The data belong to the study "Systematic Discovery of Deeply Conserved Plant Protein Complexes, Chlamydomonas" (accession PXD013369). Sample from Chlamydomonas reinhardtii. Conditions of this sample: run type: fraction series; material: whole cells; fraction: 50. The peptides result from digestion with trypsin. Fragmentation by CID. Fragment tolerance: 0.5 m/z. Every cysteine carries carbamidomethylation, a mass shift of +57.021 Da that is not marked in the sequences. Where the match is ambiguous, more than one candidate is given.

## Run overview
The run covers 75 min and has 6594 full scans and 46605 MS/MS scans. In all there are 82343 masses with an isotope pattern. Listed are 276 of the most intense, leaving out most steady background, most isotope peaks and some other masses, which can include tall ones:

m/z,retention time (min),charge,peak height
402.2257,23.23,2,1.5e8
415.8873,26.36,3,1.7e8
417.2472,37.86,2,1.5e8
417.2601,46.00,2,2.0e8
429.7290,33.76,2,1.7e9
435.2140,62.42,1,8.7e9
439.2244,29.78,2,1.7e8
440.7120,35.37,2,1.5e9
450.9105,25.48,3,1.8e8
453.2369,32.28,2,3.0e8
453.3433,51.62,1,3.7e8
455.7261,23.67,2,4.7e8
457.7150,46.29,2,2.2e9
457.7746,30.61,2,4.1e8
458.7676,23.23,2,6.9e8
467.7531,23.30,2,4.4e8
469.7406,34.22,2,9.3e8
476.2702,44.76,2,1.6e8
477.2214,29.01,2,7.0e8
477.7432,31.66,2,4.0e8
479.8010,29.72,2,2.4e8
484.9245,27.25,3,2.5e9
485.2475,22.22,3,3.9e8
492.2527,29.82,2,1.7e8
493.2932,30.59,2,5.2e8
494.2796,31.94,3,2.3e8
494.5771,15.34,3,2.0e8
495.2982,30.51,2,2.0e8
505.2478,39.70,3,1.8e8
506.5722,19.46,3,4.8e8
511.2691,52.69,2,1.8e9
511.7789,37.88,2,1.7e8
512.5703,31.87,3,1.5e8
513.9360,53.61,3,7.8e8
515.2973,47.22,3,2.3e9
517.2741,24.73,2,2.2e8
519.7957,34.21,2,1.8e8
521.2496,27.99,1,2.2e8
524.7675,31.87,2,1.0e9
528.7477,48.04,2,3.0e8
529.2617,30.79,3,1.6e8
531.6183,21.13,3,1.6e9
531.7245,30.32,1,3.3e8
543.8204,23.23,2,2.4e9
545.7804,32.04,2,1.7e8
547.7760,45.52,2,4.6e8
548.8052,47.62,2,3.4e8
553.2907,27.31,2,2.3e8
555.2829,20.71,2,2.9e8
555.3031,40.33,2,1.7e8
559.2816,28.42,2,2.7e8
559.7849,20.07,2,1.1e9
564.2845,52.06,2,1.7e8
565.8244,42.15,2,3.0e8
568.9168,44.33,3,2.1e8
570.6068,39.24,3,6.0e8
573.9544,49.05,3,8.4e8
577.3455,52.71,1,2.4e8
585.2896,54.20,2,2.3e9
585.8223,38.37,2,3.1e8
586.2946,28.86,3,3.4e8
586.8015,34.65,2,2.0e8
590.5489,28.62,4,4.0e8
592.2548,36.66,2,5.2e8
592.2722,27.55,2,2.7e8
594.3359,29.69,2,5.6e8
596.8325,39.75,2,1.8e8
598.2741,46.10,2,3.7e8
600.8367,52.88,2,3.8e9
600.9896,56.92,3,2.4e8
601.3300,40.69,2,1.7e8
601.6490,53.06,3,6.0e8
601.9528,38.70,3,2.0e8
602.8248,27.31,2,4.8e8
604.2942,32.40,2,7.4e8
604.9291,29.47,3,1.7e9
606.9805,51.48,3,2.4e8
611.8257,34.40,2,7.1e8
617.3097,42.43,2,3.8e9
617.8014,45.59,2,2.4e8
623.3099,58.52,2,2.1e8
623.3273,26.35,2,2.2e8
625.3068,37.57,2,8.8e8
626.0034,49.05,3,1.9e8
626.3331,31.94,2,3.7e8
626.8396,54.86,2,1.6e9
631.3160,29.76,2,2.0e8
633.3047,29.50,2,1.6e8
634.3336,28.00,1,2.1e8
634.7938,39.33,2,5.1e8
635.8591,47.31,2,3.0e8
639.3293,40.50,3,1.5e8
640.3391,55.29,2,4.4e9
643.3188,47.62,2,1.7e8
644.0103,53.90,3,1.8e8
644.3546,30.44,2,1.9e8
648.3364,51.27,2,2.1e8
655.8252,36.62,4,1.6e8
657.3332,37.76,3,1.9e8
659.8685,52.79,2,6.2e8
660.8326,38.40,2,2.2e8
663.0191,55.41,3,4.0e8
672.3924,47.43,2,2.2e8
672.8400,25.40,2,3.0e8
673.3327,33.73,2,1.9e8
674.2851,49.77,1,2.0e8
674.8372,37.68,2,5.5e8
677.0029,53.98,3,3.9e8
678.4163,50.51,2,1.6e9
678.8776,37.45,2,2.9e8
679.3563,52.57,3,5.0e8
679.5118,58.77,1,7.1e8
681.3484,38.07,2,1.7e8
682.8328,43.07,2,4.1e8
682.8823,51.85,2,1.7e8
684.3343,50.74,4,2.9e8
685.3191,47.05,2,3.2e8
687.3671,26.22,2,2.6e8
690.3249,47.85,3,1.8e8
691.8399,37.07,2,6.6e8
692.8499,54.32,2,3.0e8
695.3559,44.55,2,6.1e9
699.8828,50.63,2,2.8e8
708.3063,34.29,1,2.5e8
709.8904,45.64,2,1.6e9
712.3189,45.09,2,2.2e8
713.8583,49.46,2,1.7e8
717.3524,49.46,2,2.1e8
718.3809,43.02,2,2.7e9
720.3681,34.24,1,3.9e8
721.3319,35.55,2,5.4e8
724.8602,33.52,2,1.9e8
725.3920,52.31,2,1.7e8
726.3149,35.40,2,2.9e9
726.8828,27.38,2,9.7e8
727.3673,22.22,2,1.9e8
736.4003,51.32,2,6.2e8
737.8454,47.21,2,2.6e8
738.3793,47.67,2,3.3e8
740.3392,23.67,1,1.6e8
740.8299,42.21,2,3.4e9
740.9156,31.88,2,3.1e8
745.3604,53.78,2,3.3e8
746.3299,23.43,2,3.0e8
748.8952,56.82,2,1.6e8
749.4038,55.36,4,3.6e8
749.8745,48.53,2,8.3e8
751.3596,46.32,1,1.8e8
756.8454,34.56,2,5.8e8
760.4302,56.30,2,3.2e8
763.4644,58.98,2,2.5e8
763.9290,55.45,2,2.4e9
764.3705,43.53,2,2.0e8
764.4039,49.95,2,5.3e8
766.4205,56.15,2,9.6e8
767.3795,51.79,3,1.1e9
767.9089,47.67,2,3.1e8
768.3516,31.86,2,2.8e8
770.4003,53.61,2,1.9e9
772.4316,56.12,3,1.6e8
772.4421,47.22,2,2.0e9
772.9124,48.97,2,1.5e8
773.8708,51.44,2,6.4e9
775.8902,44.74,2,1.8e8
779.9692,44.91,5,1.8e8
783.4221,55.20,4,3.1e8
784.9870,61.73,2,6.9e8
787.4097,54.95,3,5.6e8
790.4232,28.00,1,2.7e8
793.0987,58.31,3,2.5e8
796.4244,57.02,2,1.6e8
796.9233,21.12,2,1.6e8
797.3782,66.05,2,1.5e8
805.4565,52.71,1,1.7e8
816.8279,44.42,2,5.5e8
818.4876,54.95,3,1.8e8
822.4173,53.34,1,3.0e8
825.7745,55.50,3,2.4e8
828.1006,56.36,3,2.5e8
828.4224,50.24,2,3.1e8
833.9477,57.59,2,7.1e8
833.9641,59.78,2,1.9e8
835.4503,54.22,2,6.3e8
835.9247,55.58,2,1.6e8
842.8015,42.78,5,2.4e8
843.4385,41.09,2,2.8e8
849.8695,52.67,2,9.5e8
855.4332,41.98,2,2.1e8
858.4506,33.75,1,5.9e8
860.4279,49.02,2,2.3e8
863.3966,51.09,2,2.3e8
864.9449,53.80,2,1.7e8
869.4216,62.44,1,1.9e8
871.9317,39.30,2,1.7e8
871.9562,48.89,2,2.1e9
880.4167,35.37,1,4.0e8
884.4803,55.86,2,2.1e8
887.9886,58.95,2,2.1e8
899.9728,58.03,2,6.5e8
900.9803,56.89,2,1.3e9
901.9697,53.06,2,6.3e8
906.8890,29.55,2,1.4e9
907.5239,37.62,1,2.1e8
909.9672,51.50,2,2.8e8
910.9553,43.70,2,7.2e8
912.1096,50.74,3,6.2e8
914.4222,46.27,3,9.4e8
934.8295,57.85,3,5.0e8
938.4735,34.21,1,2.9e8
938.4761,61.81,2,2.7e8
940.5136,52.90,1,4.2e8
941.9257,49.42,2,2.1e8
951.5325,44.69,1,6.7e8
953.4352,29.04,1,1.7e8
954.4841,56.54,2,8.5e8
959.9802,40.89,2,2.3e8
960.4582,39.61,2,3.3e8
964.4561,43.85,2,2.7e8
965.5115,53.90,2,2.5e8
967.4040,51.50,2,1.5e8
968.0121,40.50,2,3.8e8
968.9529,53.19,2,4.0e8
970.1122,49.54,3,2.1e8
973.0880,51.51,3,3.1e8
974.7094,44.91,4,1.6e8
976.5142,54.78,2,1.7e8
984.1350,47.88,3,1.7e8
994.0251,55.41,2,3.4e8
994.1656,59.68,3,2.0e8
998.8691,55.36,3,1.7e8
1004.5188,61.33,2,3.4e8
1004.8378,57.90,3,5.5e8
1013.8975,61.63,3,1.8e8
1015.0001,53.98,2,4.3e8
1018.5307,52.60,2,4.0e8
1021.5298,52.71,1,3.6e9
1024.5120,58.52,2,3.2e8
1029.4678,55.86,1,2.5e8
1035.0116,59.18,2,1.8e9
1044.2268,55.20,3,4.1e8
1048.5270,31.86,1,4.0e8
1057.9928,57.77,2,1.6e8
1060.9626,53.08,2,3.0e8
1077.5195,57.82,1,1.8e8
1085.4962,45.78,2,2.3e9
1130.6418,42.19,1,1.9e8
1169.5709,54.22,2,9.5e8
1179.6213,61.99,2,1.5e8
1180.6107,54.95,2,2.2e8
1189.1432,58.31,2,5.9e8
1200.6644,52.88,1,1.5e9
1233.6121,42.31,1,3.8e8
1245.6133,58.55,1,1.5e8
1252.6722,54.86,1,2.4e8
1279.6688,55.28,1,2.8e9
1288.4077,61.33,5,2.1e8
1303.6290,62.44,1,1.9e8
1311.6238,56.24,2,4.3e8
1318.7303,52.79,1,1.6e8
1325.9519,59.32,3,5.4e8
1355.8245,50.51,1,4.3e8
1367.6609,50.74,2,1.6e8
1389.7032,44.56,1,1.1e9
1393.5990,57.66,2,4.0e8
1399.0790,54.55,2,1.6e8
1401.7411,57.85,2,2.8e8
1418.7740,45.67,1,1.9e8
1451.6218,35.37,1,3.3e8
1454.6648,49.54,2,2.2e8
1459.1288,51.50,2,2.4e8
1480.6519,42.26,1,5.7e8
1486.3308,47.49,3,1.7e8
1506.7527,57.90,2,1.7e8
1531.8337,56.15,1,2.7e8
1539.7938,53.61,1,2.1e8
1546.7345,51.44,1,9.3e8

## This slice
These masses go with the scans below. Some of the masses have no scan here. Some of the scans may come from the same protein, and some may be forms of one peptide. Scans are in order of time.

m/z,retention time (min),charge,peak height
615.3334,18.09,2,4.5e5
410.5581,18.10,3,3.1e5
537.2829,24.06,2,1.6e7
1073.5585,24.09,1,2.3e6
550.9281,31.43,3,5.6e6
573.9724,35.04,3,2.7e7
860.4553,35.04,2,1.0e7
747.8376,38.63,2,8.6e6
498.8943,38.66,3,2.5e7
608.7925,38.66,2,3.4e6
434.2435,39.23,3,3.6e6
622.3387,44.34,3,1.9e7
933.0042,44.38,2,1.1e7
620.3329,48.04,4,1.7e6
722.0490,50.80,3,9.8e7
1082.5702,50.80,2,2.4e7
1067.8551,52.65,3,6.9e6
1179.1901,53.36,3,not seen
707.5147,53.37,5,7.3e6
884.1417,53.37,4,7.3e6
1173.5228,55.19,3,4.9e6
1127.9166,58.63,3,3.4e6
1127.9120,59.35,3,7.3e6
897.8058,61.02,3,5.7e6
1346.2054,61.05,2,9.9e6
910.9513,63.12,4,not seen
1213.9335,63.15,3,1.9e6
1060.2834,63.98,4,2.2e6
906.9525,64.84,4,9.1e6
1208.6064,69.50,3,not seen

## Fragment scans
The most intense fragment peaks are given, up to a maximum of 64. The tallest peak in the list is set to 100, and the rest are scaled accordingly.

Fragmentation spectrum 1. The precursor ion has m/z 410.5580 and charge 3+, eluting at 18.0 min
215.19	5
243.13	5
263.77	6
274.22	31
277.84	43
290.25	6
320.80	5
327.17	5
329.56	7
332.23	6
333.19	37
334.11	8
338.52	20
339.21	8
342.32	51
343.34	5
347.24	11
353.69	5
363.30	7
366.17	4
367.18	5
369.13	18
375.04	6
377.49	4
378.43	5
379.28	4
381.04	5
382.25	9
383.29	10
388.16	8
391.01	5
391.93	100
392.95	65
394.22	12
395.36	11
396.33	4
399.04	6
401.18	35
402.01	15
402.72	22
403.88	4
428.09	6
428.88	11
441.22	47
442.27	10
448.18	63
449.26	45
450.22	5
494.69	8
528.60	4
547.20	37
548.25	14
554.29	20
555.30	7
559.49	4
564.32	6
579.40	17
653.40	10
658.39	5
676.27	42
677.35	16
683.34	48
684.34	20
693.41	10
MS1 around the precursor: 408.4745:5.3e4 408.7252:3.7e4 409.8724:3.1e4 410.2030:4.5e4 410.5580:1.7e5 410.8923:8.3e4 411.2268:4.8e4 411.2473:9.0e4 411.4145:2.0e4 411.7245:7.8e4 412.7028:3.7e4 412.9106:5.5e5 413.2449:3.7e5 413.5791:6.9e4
Ions assigned: 391.93 (b7++), 448.18 (y4), 342.32 (b6++), 683.34 (b6), 441.22 (b4), 277.84 (b5++), 676.27 (y6), 547.20 (y5), 333.19 (y3), 274.22 (y5++), 338.52 (y6++), 554.29 (b5), 684.34 (b6 13C), 677.35 (y6 13C), 548.25 (y5 13C), 442.27 (b4 13C), 555.30 (b5 13C)
Best candidate: RGQVLEVDGTR (99%)
Source protein: Vacuolar proton pump subunit B (CHLRE_02g076350v5, A8IA45)

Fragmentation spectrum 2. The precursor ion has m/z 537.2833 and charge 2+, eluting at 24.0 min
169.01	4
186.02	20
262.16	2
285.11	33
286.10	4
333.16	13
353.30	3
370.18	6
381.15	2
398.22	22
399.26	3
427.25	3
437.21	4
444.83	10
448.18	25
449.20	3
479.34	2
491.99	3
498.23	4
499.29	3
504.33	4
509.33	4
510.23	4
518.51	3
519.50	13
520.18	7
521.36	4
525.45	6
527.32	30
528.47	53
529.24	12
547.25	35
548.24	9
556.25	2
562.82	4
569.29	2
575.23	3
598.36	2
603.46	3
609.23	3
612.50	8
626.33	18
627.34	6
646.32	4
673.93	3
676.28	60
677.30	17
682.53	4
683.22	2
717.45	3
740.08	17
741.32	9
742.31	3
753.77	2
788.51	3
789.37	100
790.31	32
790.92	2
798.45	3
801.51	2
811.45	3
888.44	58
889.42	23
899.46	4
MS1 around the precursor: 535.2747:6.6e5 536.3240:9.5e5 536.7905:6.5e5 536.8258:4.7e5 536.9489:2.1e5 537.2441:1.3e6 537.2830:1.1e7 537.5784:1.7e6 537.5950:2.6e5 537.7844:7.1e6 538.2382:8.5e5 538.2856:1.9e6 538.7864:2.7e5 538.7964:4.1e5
Against scan 1, the neutral mass is about 156.10 Da lighter. Recurring here: scan 1's y3, y4, y5 and y6. Moved by the same mass: scan 1's b4 to 285.11 (b3 here), b5 to 398.22 (b4 here), b6 to 527.32 (b5 here).
Ions assigned: 789.37 (y7), 676.28 (y6), 888.44 (y8), 528.47 (parent-H2O++), 547.25 (y5), 285.11 (b3), 790.31 (y7 13C), 527.32 (b5), 448.18 (y4), 889.42 (y8 13C), 398.22 (b4), 186.02 (b2), 626.33 (b6), 677.30 (y6 13C), 333.16 (y3), 444.83 (y8++), 548.24 (y5 13C), 627.34 (b6 13C), 370.18 (a4), 899.46 (b9), 169.01 (b2-NH3), 510.23 (b5-NH3), 449.20 (y4 13C), 399.26 (b4 13C), 798.45 (b8), 609.23 (b6-NH3), 381.15 (b4-NH3), 598.36 (a6)
Best candidate: GQVLEVDGTR (99%)
Source protein: Vacuolar proton pump subunit B (CHLRE_02g076350v5, A8IA45)

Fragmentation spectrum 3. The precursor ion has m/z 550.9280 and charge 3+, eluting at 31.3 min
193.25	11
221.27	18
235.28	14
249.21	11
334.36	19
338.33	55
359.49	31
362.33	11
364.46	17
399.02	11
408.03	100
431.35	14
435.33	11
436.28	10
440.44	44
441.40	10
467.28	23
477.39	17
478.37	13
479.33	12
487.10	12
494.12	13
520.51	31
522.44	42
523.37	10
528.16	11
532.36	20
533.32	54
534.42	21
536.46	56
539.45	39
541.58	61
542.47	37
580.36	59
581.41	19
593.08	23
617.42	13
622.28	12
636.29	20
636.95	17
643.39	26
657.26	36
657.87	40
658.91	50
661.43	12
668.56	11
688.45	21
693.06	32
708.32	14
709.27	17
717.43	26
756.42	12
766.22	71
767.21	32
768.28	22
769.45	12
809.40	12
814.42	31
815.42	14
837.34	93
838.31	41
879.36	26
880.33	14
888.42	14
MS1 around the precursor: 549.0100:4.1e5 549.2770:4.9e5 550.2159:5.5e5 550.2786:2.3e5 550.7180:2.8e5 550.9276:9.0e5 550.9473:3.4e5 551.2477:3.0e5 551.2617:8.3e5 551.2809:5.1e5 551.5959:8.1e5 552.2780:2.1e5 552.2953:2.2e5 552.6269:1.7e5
Ions assigned: 408.03 (y6++), 837.34 (b6), 580.36 (y4), 536.46 (b8++), 338.33 (y2), 838.31 (b6 13C), 657.26 (b10++), 814.42 (y6), 717.43 (y5), 467.28 (y3), 593.08 (b9++), 581.41 (y4 13C), 708.32 (b5), 815.42 (y6 13C), 435.33 (b3)
Best candidate: RDYICEPHLEYR (99%)
Source protein: Vacuolar proton pump subunit B (CHLRE_02g076350v5, A8IA45)

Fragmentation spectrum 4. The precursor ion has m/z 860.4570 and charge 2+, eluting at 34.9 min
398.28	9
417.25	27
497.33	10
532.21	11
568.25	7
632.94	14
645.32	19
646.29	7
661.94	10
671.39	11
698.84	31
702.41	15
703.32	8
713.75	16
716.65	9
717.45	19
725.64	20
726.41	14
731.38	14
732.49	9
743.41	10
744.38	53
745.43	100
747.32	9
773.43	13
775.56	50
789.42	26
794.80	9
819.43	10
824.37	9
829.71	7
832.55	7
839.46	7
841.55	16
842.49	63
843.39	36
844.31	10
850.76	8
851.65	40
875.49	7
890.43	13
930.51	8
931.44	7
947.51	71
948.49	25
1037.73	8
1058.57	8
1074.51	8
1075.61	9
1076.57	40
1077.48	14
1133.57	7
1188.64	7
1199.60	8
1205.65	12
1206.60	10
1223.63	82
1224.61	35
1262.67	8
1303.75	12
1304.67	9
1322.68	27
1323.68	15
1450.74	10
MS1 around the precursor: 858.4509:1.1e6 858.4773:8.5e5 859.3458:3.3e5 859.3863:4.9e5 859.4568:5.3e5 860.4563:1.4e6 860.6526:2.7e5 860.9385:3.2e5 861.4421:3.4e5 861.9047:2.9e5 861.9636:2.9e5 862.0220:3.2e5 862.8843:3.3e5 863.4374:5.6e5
Ions assigned: 745.43 (a7), 1223.63 (y11), 947.51 (y9), 775.56 (y14++), 851.65 (parent-H2O++), 1076.57 (y10), 1224.61 (y11 13C), 1322.68 (y12), 417.25 (y3), 789.42 (y7), 948.49 (y9 13C), 645.32 (y5), 1323.68 (y12 13C), 702.41 (y6), 1077.48 (y10 13C), 890.43 (y8), 773.43 (b7), 1205.65 (y11-H2O), 1303.75 (b13), 532.21 (y4), 497.33 (b5), 1450.74 (y13), 661.94 (y12++), 398.28 (b4), 1075.61 (b11), 1058.57 (b11-NH3 or y10-H2O), 703.32 (y6 13C), 930.51 (y9-NH3), 646.29 (y5 13C), 1188.64 (b12)
Best candidate: AVVQVFEGTSGIDNRK (99%)
Source protein: Vacuolar proton pump subunit B (CHLRE_02g076350v5, A8IA45)

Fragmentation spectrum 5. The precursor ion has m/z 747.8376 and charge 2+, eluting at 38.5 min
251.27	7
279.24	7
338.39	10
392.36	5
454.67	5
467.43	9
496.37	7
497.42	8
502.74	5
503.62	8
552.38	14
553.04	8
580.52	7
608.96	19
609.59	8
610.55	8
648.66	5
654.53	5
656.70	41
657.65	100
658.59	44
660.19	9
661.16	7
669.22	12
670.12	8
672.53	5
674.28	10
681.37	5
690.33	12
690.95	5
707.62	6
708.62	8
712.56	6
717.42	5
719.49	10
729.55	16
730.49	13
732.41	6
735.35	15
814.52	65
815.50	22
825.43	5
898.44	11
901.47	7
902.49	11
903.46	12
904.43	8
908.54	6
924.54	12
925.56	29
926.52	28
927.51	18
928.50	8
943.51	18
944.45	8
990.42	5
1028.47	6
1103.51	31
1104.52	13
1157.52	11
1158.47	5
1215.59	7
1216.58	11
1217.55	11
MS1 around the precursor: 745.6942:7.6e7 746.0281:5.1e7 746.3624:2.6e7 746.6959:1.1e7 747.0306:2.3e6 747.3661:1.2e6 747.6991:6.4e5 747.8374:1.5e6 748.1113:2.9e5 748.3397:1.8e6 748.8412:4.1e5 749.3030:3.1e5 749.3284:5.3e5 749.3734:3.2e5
Relative to scan 3, this peptide measures about 156.10 Da lighter. Shared peaks include that scan's y2, y3, y5 and y6. Moved by the same mass: that scan's b3 to 279.24 (b2 here), b6 to 681.37 (b5 here).
Ions assigned: 814.52 (y6), 1103.51 (y8), 925.56 (y7-H2O), 815.50 (y6 13C), 608.96 (y9++), 943.51 (y7), 552.38 (b4 or y8++), 1104.52 (y8 13C), 690.33 (y10++), 1216.58 (y9), 1217.55 (y9 13C), 1157.52 (b9), 338.39 (y2), 467.43 (y3), 944.45 (y7 13C), 279.24 (b2), 251.27 (a2), 1028.47 (b8), 717.42 (y5), 392.36 (b3), 681.37 (b5), 1158.47 (b9 13C)
Best candidate: DYICEPHLEYR (99%)
Source protein: Vacuolar proton pump subunit B (CHLRE_02g076350v5, A8IA45)

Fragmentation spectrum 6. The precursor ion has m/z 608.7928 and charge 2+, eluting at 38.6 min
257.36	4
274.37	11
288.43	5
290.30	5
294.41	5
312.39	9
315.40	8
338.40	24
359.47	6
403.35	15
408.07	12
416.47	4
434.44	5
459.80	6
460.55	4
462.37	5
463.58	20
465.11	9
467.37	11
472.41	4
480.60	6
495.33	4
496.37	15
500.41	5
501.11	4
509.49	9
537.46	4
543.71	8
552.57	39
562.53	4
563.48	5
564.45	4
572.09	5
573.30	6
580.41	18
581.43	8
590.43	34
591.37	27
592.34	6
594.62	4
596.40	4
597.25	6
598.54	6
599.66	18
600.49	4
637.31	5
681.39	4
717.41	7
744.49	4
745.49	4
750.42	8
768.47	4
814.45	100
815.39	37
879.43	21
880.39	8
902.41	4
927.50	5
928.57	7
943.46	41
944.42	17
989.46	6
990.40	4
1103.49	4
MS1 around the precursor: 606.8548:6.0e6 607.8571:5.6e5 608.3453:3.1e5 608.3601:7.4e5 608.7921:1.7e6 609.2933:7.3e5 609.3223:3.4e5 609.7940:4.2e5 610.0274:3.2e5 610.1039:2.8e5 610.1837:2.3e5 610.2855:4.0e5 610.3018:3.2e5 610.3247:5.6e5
Relative to scan 5, the neutral mass is about 278.09 Da lighter. The two peak together, so the shorter may have broken off the longer in the ion source. Shared peaks include that scan's y2, y3, y5, y6, y7 and y8. Moved by the same mass: that scan's b5 to 403.35 (b3 here), b8 to 750.42 (b6 here), b9 to 879.43 (b7 here).
Ions assigned: 814.45 (y6), 943.46 (y7), 552.57 (y8++), 815.39 (y6 13C), 338.40 (y2), 879.43 (b7), 463.58 (y7-H2O++), 580.41 (y4), 599.66 (parent-H2O++), 944.42 (y7 13C), 403.35 (b3), 408.07 (y6++), 467.37 (y3), 274.37 (b2), 750.42 (b6), 581.43 (y4 13C), 880.39 (b7 13C), 717.41 (y5), 637.31 (b5), 500.41 (b4), 1103.49 (y8), 562.53 (y4-H2O)
Best candidate: ICEPHLEYR (99%)
Source protein: Vacuolar proton pump subunit B (CHLRE_02g076350v5, A8IA45)

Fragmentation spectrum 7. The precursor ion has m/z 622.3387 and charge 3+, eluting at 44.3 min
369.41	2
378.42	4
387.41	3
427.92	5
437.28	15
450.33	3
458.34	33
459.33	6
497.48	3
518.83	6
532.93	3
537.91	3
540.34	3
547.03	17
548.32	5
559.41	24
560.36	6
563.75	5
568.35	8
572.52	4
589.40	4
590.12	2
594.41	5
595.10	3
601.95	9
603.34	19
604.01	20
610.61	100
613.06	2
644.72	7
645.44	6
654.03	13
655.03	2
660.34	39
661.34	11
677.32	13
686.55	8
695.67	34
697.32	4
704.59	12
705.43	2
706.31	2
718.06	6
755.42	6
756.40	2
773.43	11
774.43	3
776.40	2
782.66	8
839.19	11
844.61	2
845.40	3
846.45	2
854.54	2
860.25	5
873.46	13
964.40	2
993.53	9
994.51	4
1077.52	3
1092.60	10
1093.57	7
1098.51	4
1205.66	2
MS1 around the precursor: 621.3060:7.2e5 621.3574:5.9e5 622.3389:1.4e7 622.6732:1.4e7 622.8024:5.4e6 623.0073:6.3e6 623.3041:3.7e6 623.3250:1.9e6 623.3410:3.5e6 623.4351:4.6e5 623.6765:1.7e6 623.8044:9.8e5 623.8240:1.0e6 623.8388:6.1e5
Ions assigned: 660.34 (y6), 695.67 (b13-H2O++), 458.34 (y4), 559.41 (y5 or b5), 603.34 (b11++), 547.03 (b10++), 654.03 (b12++ or y12++), 704.59 (b13++), 661.34 (y6 13C), 773.43 (y7), 1092.60 (b10), 993.53 (b9), 1093.57 (b10 13C), 755.42 (y7-H2O), 459.33 (y4 13C), 994.51 (b9 13C), 774.43 (y7 13C), 387.41 (y7++), 497.48 (b9++), 756.40 (y7-H2O 13C), 1205.66 (b11)
Best candidate: KTSLEFTGEVLTTPVSR (99%)
Source protein: Vacuolar proton pump subunit B (CHLRE_02g076350v5, A8IA45)

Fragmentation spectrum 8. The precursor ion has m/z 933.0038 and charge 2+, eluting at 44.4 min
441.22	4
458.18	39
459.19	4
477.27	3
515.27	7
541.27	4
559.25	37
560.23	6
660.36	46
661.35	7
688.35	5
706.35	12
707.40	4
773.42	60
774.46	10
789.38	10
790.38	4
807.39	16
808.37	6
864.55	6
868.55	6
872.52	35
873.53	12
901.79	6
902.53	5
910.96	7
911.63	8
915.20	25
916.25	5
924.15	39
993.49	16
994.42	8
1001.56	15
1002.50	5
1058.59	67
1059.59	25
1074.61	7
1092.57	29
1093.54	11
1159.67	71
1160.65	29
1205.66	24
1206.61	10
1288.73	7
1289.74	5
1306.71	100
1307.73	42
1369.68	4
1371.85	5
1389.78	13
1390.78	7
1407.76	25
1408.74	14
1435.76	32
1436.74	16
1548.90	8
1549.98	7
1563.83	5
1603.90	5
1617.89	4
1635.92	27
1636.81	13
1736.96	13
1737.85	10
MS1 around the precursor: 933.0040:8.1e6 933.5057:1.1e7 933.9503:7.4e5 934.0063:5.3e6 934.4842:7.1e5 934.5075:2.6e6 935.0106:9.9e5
Same neutral mass as scan 7, at another charge and at about the same time. Shared peaks include that scan's b9, b10, b11, y4, y6 and y7.
Ions assigned: 1306.71 (y12), 1159.67 (y11), 1058.59 (y10), 773.42 (y7), 660.36 (y6), 1307.73 (y12 13C), 924.15 (parent-H2O++), 458.18 (y4), 559.25 (y5 or b5), 872.52 (y8), 1435.76 (y13), 1160.65 (y11 13C), 1092.57 (b10), 1635.92 (y15), 1059.59 (y10 13C), 1407.76 (b13), 1205.66 (b11), 807.39 (b7), 1436.74 (y13 13C), 993.49 (b9), 1001.56 (y9), 1408.74 (b13 13C), 1736.96 (y16), 1389.78 (b13-H2O), 1636.81 (y15 13C), 873.53 (y8 13C), 706.35 (b6), 1093.54 (b10 13C), 774.46 (y7 13C), 789.38 (b7-H2O), 1206.61 (b11 13C), 1737.85 (y16 13C), 1548.90 (y14), 994.42 (b9 13C), 661.35 (y6 13C), 1074.61 (b10-H2O), 1549.98 (y14 13C), 864.55 (b8), 808.37 (b7 13C), 1603.90 (b15), 1002.50 (y9 13C), 688.35 (b6-H2O), 459.19 (y4 13C), 707.40 (b6 13C), 441.22 (y4-NH3), 1617.89 (y15-H2O)
Best candidate: KTSLEFTGEVLTTPVSR (99%)
Source protein: Vacuolar proton pump subunit B (CHLRE_02g076350v5, A8IA45)

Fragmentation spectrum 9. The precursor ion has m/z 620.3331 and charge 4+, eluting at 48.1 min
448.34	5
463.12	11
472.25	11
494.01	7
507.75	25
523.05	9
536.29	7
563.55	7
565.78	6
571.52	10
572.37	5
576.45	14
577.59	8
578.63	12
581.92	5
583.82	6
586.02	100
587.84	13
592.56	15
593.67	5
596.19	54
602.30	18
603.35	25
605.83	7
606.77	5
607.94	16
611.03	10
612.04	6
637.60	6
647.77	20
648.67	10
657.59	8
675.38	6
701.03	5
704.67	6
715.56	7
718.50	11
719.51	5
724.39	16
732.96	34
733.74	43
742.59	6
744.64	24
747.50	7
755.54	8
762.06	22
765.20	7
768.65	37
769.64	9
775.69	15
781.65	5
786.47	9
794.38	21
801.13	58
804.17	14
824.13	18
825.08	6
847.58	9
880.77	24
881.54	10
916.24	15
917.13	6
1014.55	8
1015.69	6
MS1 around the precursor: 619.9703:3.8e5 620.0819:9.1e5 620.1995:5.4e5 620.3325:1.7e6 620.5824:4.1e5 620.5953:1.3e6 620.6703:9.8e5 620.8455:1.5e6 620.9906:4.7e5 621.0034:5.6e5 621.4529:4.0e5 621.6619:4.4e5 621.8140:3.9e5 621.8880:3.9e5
Ions assigned: 768.65 (y14++ or b22+++), 732.96 (y13++), 880.77 (b17++), 647.77 (y11++), 824.13 (b16++), 592.56 (b12++), 916.24 (b18++), 576.45 (y4), 804.17 (y15++), 718.50 (y6), 847.58 (y16++), 637.60 (b6), 448.34 (y3), 719.51 (y6 13C)
Best candidate: GQKIPLFSAAGLPHNDIAAQICR at M+1 (98%)
Source protein: Vacuolar proton pump subunit B (CHLRE_02g076350v5, A8IA45)

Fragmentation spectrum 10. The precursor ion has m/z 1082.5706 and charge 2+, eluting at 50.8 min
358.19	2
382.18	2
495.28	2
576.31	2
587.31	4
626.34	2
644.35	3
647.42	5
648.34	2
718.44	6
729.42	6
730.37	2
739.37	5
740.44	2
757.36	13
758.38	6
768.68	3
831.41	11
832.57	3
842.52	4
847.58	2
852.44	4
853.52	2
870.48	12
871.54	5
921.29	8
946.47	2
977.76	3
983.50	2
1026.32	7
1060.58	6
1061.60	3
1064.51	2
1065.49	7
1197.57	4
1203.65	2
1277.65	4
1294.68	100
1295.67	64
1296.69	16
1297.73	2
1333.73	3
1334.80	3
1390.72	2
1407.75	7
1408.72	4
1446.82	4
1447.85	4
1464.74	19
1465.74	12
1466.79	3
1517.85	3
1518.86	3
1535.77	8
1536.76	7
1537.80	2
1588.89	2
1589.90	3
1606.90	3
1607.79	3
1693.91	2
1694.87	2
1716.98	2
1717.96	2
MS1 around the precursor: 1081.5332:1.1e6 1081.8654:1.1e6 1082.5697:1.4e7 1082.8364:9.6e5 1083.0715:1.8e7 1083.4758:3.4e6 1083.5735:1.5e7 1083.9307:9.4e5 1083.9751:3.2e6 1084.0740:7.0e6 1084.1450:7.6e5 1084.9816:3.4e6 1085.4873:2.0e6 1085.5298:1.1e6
Ions assigned: 1294.68 (y11), 1295.67 (y11 13C), 1464.74 (y13), 757.36 (b8), 1465.74 (y13 13C), 870.48 (b9), 831.41 (y7), 1535.77 (y14), 1407.75 (y12), 1536.76 (y14 13C), 718.44 (y6), 758.38 (b8 13C), 1060.58 (y9), 729.42 (a8), 871.54 (b9 13C), 647.42 (y5), 739.37 (b8-H2O), 852.44 (b9-H2O), 1277.65 (y11-NH3), 842.52 (a9), 1408.72 (y12 13C), 1197.57 (y10), 1333.73 (b13), 977.76 (y18++), 832.57 (y7 13C), 1606.90 (y15), 1334.80 (b13 13C), 1589.90 (y15-NH3), 1061.60 (y9 13C), 1607.79 (y15 13C), 946.47 (y8), 847.58 (y16++), 1693.91 (y16), 576.31 (y4), 1694.87 (y16 13C), 1717.96 (b17 13C), 648.34 (y5 13C), 1390.72 (y12-NH3), 1716.98 (b17)
Best candidate: IPLFSAAGLPHNDIAAQICR (99%)
Source protein: Vacuolar proton pump subunit B (CHLRE_02g076350v5, A8IA45)

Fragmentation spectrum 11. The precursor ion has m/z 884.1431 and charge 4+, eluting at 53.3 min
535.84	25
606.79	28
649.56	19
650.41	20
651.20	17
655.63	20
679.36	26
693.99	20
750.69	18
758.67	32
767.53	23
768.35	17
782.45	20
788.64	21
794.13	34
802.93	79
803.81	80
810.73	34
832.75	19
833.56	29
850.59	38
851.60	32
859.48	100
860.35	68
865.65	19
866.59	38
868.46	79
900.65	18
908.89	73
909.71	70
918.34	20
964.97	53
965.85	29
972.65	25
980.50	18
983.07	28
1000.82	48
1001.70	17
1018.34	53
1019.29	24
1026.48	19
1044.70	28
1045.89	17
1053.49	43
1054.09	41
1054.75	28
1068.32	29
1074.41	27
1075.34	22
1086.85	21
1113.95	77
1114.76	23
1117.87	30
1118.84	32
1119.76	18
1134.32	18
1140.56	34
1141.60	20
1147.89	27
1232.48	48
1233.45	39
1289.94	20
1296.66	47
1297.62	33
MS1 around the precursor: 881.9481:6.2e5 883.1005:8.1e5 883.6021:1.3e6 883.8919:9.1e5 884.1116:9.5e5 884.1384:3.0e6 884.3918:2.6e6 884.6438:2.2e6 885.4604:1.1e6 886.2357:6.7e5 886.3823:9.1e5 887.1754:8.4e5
Ions assigned: 859.48 (b18++), 802.93 (b17++ or y22+++), 908.89 (b19++), 964.97 (y17++), 1018.34 (b21++), 1000.82 (y18++), 1232.48 (y23++), 1296.66 (y11), 1053.49 (b22++), 1140.56 (y9), 1297.62 (y11 13C), 1118.84 (b23++), 1117.87 (y20++), 1147.89 (b24++), 535.84 (b11++ or b17+++), 767.53 (b16++), 650.41 (b14++), 1289.94 (y24++), 1141.60 (y9 13C), 693.99 (b15++), 1026.48 (y8)
Best candidate: HGHAGGHGDEDGGDSFAIVFAAMGVNM(ox)ETAHFFK at M+1 (90%) / HGHAGGHGDEDGGDSFAIVFAAMGVN(deam)M(ox)ETAHFFK (5%)
A deamidated peptide is hard to tell from a heavier isotope of the unmodified one.
Source protein: Vacuolar proton pump subunit B (CHLRE_02g076350v5, A8IA45)

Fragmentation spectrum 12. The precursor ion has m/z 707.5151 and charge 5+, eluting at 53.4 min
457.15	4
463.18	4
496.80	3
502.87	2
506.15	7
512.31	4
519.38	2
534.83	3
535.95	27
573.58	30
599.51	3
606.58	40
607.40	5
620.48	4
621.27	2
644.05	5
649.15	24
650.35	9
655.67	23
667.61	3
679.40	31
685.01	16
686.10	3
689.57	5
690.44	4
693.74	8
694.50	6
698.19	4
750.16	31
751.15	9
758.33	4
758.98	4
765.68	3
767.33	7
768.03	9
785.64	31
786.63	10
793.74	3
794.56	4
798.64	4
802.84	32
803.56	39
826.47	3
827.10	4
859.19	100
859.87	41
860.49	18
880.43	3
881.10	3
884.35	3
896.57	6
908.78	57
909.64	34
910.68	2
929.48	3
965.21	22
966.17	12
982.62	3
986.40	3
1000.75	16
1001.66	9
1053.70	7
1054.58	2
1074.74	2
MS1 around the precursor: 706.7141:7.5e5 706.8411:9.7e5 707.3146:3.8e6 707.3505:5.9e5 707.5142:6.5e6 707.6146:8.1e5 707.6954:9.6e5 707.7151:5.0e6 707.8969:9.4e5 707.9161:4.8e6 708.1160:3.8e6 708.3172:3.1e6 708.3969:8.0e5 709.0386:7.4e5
Ions assigned: 859.19 (b18++ or y15++), 908.78 (b19++ or y16++), 606.58 (b19+++), 802.84 (b17++ or y22+++), 679.40 (b21+++), 750.16 (y6 or y13++), 785.64 (y14++), 573.58 (b18+++), 535.95 (b11++ or b17+++), 649.15 (y5), 655.67 (b20+++), 965.21 (y17++), 860.49 (y24+++), 1000.75 (y18++), 693.74 (b15++), 826.47 (b9)
Best candidate: HGHAGGHGDEDGGDSFAIVFAAM(ox)GVNMETAHFFK at M+1 (50%) / HGHAGGHGDEDGGDSFAIVFAAMGVNM(ox)ETAHFFK at M+1 (45%)
These differ only in where the modification sits.
Source protein: Vacuolar proton pump subunit B (CHLRE_02g076350v5, A8IA45)

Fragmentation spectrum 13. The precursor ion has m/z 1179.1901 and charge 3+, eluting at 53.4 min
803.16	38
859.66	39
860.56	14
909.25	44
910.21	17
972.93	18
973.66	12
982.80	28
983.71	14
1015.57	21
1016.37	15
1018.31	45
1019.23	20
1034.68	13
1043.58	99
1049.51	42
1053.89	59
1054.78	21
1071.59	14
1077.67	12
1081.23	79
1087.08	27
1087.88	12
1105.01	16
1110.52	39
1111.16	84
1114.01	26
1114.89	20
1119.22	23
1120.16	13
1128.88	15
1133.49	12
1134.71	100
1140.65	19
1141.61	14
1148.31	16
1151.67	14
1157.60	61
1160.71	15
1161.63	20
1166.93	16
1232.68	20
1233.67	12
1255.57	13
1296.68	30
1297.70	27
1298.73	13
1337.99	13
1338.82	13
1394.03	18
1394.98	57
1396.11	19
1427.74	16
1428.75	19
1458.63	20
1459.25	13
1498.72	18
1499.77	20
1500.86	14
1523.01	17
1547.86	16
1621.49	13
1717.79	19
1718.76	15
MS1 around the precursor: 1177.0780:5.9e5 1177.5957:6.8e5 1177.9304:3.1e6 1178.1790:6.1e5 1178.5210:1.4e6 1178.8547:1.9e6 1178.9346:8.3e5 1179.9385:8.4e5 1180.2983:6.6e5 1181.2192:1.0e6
Ions assigned: 1053.89 (b22++), 1018.31 (b21++), 909.25 (b19++), 859.66 (b18++), 803.16 (b17++ or y22+++), 1296.68 (y11), 982.80 (b20++), 1297.70 (y11 13C), 1119.22 (b23++), 1140.65 (y9), 1717.79 (b18), 1498.72 (y13), 1427.74 (y12), 1718.76 (b18 13C), 1141.61 (y9 13C), 973.66 (b20-H2O++)
Best candidate: HGHAGGHGDEDGGDSFAIVFAAMGVNM(ox)ETAHFFK at M+3 (55%)
Source protein: Vacuolar proton pump subunit B (CHLRE_02g076350v5, A8IA45), if the peptide is right

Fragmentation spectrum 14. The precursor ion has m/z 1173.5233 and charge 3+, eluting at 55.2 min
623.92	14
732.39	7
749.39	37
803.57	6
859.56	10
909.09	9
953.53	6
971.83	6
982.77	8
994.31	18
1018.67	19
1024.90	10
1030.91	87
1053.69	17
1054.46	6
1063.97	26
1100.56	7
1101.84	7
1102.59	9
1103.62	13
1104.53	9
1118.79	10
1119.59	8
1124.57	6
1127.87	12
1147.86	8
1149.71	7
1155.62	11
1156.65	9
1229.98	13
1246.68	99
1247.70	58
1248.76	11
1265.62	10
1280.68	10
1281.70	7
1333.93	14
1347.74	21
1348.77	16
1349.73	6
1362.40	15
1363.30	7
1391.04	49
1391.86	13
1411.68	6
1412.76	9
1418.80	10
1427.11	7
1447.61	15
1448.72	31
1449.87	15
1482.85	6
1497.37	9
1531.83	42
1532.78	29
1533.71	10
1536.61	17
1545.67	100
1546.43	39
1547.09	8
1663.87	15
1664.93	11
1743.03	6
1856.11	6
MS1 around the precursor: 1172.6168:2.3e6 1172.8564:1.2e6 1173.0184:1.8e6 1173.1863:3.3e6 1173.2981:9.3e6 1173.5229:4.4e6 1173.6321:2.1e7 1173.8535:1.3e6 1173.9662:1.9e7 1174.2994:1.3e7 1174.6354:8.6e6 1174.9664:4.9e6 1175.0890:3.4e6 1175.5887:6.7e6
Ions assigned: 1053.69 (b22++), 1536.61 (y14-NH3), 1280.68 (y11), 859.56 (b18++), 909.09 (b19++), 982.77 (b20++), 1147.86 (b24++), 1100.56 (y20-H2O++), 732.39 (y6-H2O), 1411.68 (y12), 1124.57 (y9), 1482.85 (y13)
Best candidate: HGHAGGHGDEDGGDSFAIVFAAMGVNMETAHFFK at M+2 (90%)
Source protein: Vacuolar proton pump subunit B (CHLRE_02g076350v5, A8IA45)

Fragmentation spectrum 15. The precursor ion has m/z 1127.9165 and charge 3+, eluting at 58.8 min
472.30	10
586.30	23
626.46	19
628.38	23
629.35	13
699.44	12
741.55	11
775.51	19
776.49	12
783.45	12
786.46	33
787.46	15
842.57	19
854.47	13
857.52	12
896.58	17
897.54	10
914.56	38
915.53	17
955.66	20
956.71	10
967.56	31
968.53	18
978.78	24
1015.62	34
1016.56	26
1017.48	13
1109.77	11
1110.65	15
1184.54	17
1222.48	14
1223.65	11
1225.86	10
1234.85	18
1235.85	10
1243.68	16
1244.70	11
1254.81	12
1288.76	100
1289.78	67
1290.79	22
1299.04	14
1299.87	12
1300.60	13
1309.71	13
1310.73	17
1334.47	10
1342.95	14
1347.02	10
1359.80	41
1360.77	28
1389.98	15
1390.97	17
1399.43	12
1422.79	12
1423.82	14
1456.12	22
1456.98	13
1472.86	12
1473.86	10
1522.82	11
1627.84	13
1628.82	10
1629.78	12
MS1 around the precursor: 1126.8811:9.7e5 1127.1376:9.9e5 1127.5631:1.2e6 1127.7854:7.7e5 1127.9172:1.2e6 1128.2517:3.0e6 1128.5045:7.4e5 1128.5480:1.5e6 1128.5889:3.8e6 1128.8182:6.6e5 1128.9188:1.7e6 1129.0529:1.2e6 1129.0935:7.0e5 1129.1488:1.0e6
Ions assigned: 1288.76 (y25-H2O++), 914.56 (y9), 1015.62 (y10), 786.46 (y7), 586.30 (y5), 1456.12 (b29++), 1234.85 (b24++), 915.53 (y9 13C), 1243.68 (y12), 1389.98 (b28-H2O++), 1110.65 (y11-H2O), 787.46 (y7 13C), 1299.04 (b26++), 699.44 (y6), 857.52 (y8), 1244.70 (y12 13C), 472.30 (y4), 1225.86 (b24-H2O++)
Best candidate: VFN(deam)GSGKPIDGGPPILAEQFLDITGASINPAER (55%) / VFNGSGKPIDGGPPILAEQ(deam)FLDITGASINPAER (10%)
These differ only in where the modification sits.
Source protein: Vacuolar proton pump subunit B (CHLRE_02g076350v5, A8IA45), if the peptide is right

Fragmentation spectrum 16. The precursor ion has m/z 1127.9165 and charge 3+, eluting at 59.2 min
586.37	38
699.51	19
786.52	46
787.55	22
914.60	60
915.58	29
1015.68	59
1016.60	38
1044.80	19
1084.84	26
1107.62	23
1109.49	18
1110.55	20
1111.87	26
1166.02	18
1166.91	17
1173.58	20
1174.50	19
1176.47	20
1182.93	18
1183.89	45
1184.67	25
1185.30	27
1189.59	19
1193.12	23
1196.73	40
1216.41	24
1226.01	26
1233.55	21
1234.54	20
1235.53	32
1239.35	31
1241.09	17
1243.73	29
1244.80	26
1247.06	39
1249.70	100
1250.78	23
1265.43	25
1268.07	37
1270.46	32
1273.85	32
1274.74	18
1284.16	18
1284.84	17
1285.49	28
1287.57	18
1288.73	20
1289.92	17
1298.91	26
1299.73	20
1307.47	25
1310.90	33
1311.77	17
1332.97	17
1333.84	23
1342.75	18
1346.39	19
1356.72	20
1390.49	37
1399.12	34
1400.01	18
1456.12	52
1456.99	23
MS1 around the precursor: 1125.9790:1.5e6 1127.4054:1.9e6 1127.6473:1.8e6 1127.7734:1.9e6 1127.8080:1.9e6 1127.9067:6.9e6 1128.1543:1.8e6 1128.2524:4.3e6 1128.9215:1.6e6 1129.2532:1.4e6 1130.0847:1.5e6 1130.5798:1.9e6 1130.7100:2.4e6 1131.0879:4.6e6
Ions assigned: 914.60 (y9), 1015.68 (y10), 1456.12 (b29++), 786.52 (y7), 1183.89 (y23++), 586.37 (y5), 1399.12 (b28++), 915.58 (y9 13C), 1243.73 (y12), 1298.91 (b26++), 1244.80 (y12 13C), 787.55 (y7 13C), 1356.72 (y13), 699.51 (y6), 1346.39 (y26++), 1241.09 (y24++)
Best candidate: VFN(deam)GSGKPIDGGPPILAEQFLDITGASINPAER (75%)
Source protein: Vacuolar proton pump subunit B (CHLRE_02g076350v5, A8IA45), if the peptide is right

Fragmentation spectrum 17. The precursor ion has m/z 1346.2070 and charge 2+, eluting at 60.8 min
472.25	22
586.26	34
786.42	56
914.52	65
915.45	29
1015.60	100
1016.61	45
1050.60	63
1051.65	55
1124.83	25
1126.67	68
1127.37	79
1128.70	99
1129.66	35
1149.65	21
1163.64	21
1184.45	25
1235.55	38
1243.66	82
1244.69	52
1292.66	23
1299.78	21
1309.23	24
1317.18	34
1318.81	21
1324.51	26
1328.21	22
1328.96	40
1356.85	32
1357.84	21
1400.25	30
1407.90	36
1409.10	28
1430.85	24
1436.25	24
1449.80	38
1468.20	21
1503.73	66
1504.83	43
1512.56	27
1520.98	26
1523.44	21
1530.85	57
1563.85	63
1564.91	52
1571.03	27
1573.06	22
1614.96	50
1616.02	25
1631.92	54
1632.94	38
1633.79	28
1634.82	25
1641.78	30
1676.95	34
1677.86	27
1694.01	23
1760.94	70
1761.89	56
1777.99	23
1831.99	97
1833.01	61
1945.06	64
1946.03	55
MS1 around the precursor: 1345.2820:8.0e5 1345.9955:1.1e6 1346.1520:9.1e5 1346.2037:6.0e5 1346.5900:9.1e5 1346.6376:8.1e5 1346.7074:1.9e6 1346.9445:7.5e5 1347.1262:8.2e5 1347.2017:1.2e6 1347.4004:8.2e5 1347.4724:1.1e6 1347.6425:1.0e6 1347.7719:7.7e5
Ions assigned: 1015.60 (y10), 1128.70 (y11), 1831.99 (y17), 1243.66 (y12), 1760.94 (y16), 1126.67 (y21++), 1503.73 (y14), 914.52 (y9), 1945.06 (y18), 1563.85 (b15), 1833.01 (y17 13C), 786.42 (y7), 1761.89 (y16 13C), 1946.03 (y18 13C), 1631.92 (y15), 1244.69 (y12 13C), 1564.91 (b15 13C), 1016.61 (y10 13C), 1504.83 (y14 13C), 1632.94 (y15 13C), 1129.66 (y11 13C), 1676.95 (b16), 586.26 (y5), 1356.85 (y13), 915.45 (y9 13C), 1677.86 (b16 13C), 1430.85 (b14-H2O), 1777.99 (b17), 472.25 (y4), 1357.84 (y13 13C), 1318.81 (b13-NH3)
Best candidate: PIDGGPPILAEQFLDITGASINPAER (99%)
Source protein: Vacuolar proton pump subunit B (CHLRE_02g076350v5, A8IA45)

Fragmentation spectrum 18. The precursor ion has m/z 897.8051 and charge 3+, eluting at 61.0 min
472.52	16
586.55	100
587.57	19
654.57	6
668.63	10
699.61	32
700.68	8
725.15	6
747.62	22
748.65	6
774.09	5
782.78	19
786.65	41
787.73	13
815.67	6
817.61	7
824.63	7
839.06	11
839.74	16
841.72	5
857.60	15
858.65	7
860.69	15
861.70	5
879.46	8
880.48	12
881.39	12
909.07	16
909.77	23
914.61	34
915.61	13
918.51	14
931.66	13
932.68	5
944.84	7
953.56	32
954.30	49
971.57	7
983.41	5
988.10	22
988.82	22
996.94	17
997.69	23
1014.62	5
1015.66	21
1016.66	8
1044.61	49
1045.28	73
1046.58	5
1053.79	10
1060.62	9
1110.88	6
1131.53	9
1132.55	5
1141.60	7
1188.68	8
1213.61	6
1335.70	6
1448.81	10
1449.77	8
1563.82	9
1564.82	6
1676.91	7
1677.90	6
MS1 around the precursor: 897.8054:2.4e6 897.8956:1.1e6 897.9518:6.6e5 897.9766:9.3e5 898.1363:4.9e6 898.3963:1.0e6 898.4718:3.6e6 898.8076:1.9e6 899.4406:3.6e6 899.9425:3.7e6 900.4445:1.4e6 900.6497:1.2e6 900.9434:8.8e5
Same neutral mass as scan 17, in a different charge state and at about the same time. The peaks in common include scan 17's y4, y5, y7, y9 and y10.
Ions assigned: 586.55 (y5), 1044.61 (b21-H2O++), 786.65 (y7), 914.61 (y9), 953.56 (b19++), 699.61 (y6), 747.62 (b8), 1015.66 (y10), 782.78 (b15++), 587.57 (y5 13C), 909.07 (b18-H2O++), 472.52 (y4), 860.69 (b9), 857.60 (y8), 931.66 (b10), 787.73 (y7 13C), 915.61 (y9 13C), 839.06 (b16++), 668.63 (b13++), 1053.79 (b21++), 1060.62 (b11), 700.68 (y6 13C), 1188.68 (b12), 1016.66 (y10 13C), 858.65 (y8 13C), 944.84 (b19-H2O++), 725.15 (b14++), 748.65 (b8 13C), 861.70 (b9 13C), 932.68 (b10 13C)
Best candidate: PIDGGPPILAEQFLDITGASINPAER (99%)
Source protein: Vacuolar proton pump subunit B (CHLRE_02g076350v5, A8IA45)

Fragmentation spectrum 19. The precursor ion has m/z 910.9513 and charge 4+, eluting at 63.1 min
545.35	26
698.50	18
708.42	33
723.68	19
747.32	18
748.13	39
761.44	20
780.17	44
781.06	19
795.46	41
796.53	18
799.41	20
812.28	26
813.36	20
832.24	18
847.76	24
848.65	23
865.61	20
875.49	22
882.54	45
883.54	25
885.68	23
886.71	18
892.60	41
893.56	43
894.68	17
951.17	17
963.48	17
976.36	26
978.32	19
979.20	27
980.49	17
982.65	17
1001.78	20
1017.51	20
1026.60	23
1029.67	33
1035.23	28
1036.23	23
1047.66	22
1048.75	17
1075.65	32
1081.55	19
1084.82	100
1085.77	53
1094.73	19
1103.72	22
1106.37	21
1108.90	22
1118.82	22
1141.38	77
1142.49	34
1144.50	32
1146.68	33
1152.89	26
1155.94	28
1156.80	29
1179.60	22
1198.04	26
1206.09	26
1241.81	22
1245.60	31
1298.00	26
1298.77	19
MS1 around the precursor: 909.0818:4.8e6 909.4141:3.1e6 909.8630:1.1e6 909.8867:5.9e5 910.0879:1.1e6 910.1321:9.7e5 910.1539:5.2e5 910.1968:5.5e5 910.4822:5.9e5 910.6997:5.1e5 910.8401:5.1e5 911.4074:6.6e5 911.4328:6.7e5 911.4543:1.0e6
Ions assigned: 1084.82 (b19++), 1141.38 (b20++), 882.54 (y8), 795.46 (y7), 1029.67 (y9 or b10-H2O), 708.42 (y6), 1144.50 (y10), 1245.60 (y11), 1035.23 (b18++), 545.35 (y5), 883.54 (y8 13C), 1047.66 (b10), 796.53 (y7 13C), 1048.75 (b10 13C)
Best candidate: IALTTAEYLAYECGYHVLVILTDM(ox)SSYADALR at M+2 (90%)
Source protein: Vacuolar proton pump subunit B (CHLRE_02g076350v5, A8IA45)

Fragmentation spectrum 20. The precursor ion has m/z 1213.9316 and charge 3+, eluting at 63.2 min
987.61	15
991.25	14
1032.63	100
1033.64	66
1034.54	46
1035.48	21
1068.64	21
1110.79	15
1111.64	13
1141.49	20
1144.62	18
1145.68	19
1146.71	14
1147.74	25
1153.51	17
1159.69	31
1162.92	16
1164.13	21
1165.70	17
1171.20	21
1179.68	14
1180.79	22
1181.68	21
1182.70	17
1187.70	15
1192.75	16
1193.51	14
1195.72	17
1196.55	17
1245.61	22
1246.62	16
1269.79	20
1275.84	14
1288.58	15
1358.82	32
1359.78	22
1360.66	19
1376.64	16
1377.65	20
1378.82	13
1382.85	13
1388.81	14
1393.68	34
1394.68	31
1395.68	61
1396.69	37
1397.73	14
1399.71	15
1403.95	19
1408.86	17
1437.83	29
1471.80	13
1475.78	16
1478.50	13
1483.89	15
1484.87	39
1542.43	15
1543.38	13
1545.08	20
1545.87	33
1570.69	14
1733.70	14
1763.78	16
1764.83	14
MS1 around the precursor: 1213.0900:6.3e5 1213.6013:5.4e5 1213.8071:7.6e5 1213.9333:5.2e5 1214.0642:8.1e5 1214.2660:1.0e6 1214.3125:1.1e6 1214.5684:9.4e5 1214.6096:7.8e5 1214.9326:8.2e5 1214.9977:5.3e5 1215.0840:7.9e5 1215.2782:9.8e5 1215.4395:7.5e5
Ions assigned: 1358.82 (y12), 1245.61 (y11), 1359.78 (y12 13C), 1144.62 (y10), 1246.62 (y11 13C), 1388.81 (y24++), 1570.69 (y14), 1471.80 (y13)
Best candidate: IALTTAEYLAYECGYHVLVILTDM(ox)SSYADALR at M+1 (35%)
Source protein: Vacuolar proton pump subunit B (CHLRE_02g076350v5, A8IA45), if the peptide is right

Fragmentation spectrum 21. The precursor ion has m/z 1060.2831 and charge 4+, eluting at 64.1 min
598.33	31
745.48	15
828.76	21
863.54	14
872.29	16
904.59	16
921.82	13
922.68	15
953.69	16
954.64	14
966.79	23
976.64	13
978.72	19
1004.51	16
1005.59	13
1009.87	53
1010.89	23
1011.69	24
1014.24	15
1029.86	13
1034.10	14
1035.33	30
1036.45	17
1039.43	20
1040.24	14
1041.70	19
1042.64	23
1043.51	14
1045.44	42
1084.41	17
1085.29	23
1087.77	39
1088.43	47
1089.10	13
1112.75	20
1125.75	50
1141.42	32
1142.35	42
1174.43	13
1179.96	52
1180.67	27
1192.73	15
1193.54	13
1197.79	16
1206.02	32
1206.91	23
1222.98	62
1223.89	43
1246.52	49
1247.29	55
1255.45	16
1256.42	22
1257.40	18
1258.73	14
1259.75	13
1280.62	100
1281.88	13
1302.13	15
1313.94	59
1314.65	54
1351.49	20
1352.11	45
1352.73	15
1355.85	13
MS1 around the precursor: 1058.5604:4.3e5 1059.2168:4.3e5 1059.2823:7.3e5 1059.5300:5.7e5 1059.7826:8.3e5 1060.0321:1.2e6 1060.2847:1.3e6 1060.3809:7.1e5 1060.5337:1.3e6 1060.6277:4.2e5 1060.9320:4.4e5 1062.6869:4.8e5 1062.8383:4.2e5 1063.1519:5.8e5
Ions assigned: 1222.98 (y32+++), 1313.94 (y35+++), 1009.87 (y27+++), 1179.96 (y31+++), 1246.52 (y33+++), 1087.77 (y10 or y29+++), 1141.42 (y21++ or b20++), 1035.33 (y19++ or b18++), 978.72 (b17++ or y18++), 1084.41 (y20++ or b19++), 1197.79 (b21++), 863.54 (b8), 976.64 (b9)
Best candidate: IALTTAEYLAYECGYHVLVILTDMSSYADALREVSAAR at M+2 (65%)
Source protein: Vacuolar proton pump subunit B (CHLRE_02g076350v5, A8IA45), if the peptide is right

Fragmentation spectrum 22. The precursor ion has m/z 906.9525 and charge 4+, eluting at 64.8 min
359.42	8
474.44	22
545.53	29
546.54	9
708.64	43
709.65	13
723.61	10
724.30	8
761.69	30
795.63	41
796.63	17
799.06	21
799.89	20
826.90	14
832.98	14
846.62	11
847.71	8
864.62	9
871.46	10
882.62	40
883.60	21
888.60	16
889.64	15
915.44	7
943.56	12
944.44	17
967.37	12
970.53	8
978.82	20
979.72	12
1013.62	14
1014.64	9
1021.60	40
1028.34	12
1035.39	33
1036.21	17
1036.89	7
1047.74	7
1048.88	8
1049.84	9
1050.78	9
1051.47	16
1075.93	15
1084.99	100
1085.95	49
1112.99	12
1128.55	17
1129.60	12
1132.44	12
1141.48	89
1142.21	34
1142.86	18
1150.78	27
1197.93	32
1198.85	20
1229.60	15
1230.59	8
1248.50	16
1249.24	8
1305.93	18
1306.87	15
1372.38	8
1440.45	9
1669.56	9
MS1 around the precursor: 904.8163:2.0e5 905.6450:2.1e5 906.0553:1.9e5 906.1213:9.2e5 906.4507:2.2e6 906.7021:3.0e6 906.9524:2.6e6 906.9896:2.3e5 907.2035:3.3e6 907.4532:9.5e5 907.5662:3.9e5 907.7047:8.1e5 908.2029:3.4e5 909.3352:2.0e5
Ions assigned: 1084.99 (b19++), 1141.48 (b20++), 708.64 (y6), 795.63 (y7), 882.62 (y8), 1035.39 (b18++), 1197.93 (b21++), 545.53 (y5), 474.44 (y4), 883.60 (y8 13C), 978.82 (b17++), 1305.93 (b23++), 1142.86 (y20++), 1128.55 (y10), 796.63 (y7 13C), 1248.50 (b22++), 1075.93 (b19-H2O++ or y28+++), 1229.60 (y11), 1013.62 (y9), 709.65 (y6 13C), 1132.44 (b20-H2O++), 1129.60 (y10 13C), 864.62 (y8-H2O), 546.54 (y5 13C), 1014.64 (y9 13C), 1230.59 (y11 13C), 359.42 (y3), 1047.74 (b10)
Best candidate: IALTTAEYLAYECGYHVLVILTDMSSYADALR at M+2 (99%)
Source protein: Vacuolar proton pump subunit B (CHLRE_02g076350v5, A8IA45)

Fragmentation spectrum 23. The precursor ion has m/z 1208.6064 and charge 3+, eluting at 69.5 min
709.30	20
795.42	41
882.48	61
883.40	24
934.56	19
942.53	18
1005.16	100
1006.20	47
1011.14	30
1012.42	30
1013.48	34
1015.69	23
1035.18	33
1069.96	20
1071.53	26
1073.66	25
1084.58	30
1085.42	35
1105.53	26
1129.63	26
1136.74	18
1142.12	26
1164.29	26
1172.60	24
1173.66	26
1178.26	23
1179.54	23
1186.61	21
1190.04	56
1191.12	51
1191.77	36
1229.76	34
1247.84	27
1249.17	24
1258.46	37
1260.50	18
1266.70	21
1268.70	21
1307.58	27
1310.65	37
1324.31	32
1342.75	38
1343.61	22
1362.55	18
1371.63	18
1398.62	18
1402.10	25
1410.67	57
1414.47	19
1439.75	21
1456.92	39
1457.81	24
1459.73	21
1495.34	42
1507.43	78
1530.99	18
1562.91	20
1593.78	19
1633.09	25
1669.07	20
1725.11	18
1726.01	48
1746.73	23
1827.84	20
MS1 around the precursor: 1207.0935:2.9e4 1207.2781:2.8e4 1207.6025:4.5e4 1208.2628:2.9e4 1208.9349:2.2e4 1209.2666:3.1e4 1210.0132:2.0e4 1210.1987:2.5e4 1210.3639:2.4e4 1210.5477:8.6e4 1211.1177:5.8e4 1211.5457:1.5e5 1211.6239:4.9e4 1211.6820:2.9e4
Ions assigned: 882.48 (y8), 795.42 (y7), 1342.75 (y12), 1013.48 (y9), 1229.76 (y11), 1035.18 (b18++), 1324.31 (y23++), 1084.58 (b19++), 1633.09 (b29++), 883.40 (y8 13C), 1343.61 (y12 13C), 1530.99 (b27-H2O++), 1725.11 (b31++), 1371.63 (b24++ or y24-H2O++)
Best candidate: IALTTAEYLAYECGYHVLVILTDMSSYADALR at M+1 (70%)
Source protein: Vacuolar proton pump subunit B (CHLRE_02g076350v5, A8IA45), if the peptide is right

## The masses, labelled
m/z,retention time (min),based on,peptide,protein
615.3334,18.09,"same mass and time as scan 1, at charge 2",RGQVLEVDGTR,Vacuolar proton pump subunit B (A8IA45)
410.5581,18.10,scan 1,RGQVLEVDGTR,Vacuolar proton pump subunit B (A8IA45)
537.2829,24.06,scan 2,GQVLEVDGTR,Vacuolar proton pump subunit B (A8IA45)
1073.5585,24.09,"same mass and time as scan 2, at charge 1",GQVLEVDGTR,Vacuolar proton pump subunit B (A8IA45)
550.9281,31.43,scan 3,RDYICEPHLEYR,Vacuolar proton pump subunit B (A8IA45)
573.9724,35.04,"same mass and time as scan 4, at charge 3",AVVQVFEGTSGIDNRK,Vacuolar proton pump subunit B (A8IA45)
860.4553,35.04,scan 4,AVVQVFEGTSGIDNRK,Vacuolar proton pump subunit B (A8IA45)
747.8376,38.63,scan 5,DYICEPHLEYR,Vacuolar proton pump subunit B (A8IA45)
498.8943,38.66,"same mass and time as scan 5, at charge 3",DYICEPHLEYR,Vacuolar proton pump subunit B (A8IA45)
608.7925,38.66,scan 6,ICEPHLEYR,Vacuolar proton pump subunit B (A8IA45)
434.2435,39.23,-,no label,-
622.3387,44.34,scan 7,KTSLEFTGEVLTTPVSR,Vacuolar proton pump subunit B (A8IA45)
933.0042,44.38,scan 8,KTSLEFTGEVLTTPVSR,Vacuolar proton pump subunit B (A8IA45)
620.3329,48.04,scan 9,GQKIPLFSAAGLPHNDIAAQICR at M+1,Vacuolar proton pump subunit B (A8IA45)
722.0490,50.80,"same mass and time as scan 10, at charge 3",IPLFSAAGLPHNDIAAQICR,Vacuolar proton pump subunit B (A8IA45)
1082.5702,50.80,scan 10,IPLFSAAGLPHNDIAAQICR,Vacuolar proton pump subunit B (A8IA45)
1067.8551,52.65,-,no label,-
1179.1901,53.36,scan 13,HGHAGGHGDEDGGDSFAIVFAAMGVNM(ox)ETAHFFK at M+3 (uncertain),"Vacuolar proton pump subunit B (A8IA45), if the peptide is right"
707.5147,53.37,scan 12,HGHAGGHGDEDGGDSFAIVFAAM(ox)GVNMETAHFFK at M+1 (site uncertain),Vacuolar proton pump subunit B (A8IA45)
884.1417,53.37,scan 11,HGHAGGHGDEDGGDSFAIVFAAMGVNM(ox)ETAHFFK at M+1,Vacuolar proton pump subunit B (A8IA45)
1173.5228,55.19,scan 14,HGHAGGHGDEDGGDSFAIVFAAMGVNMETAHFFK at M+2,Vacuolar proton pump subunit B (A8IA45)
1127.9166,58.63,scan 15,VFN(deam)GSGKPIDGGPPILAEQFLDITGASINPAER (uncertain),"Vacuolar proton pump subunit B (A8IA45), if the peptide is right"
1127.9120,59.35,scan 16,VFN(deam)GSGKPIDGGPPILAEQFLDITGASINPAER (uncertain),"Vacuolar proton pump subunit B (A8IA45), if the peptide is right"
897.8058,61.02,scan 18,PIDGGPPILAEQFLDITGASINPAER,Vacuolar proton pump subunit B (A8IA45)
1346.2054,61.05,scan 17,PIDGGPPILAEQFLDITGASINPAER,Vacuolar proton pump subunit B (A8IA45)
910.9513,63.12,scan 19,IALTTAEYLAYECGYHVLVILTDM(ox)SSYADALR at M+2,Vacuolar proton pump subunit B (A8IA45)
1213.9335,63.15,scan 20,IALTTAEYLAYECGYHVLVILTDM(ox)SSYADALR at M+1 (only a guess),"Vacuolar proton pump subunit B (A8IA45), if the peptide is right"
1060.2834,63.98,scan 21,IALTTAEYLAYECGYHVLVILTDMSSYADALREVSAAR at M+2 (uncertain),"Vacuolar proton pump subunit B (A8IA45), if the peptide is right"
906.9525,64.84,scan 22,IALTTAEYLAYECGYHVLVILTDMSSYADALR at M+2,Vacuolar proton pump subunit B (A8IA45)
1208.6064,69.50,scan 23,IALTTAEYLAYECGYHVLVILTDMSSYADALR at M+1 (uncertain),"Vacuolar proton pump subunit B (A8IA45), if the peptide is right"

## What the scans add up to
- Scans 1, 2, 3, 4, 5, 6, 7, 8, 9, 10, 11, 12, 14, 17, 18, 19 and 22: 12 peptides of Vacuolar proton pump subunit B (CHLRE_02g076350v5, A8IA45). These scans cover residues 21-32, 67-109, 122-147, 170-192, 206-239 and 271-302 of its 504 residues. Scans 13, 15, 16, 20, 21 and 23 may belong here too.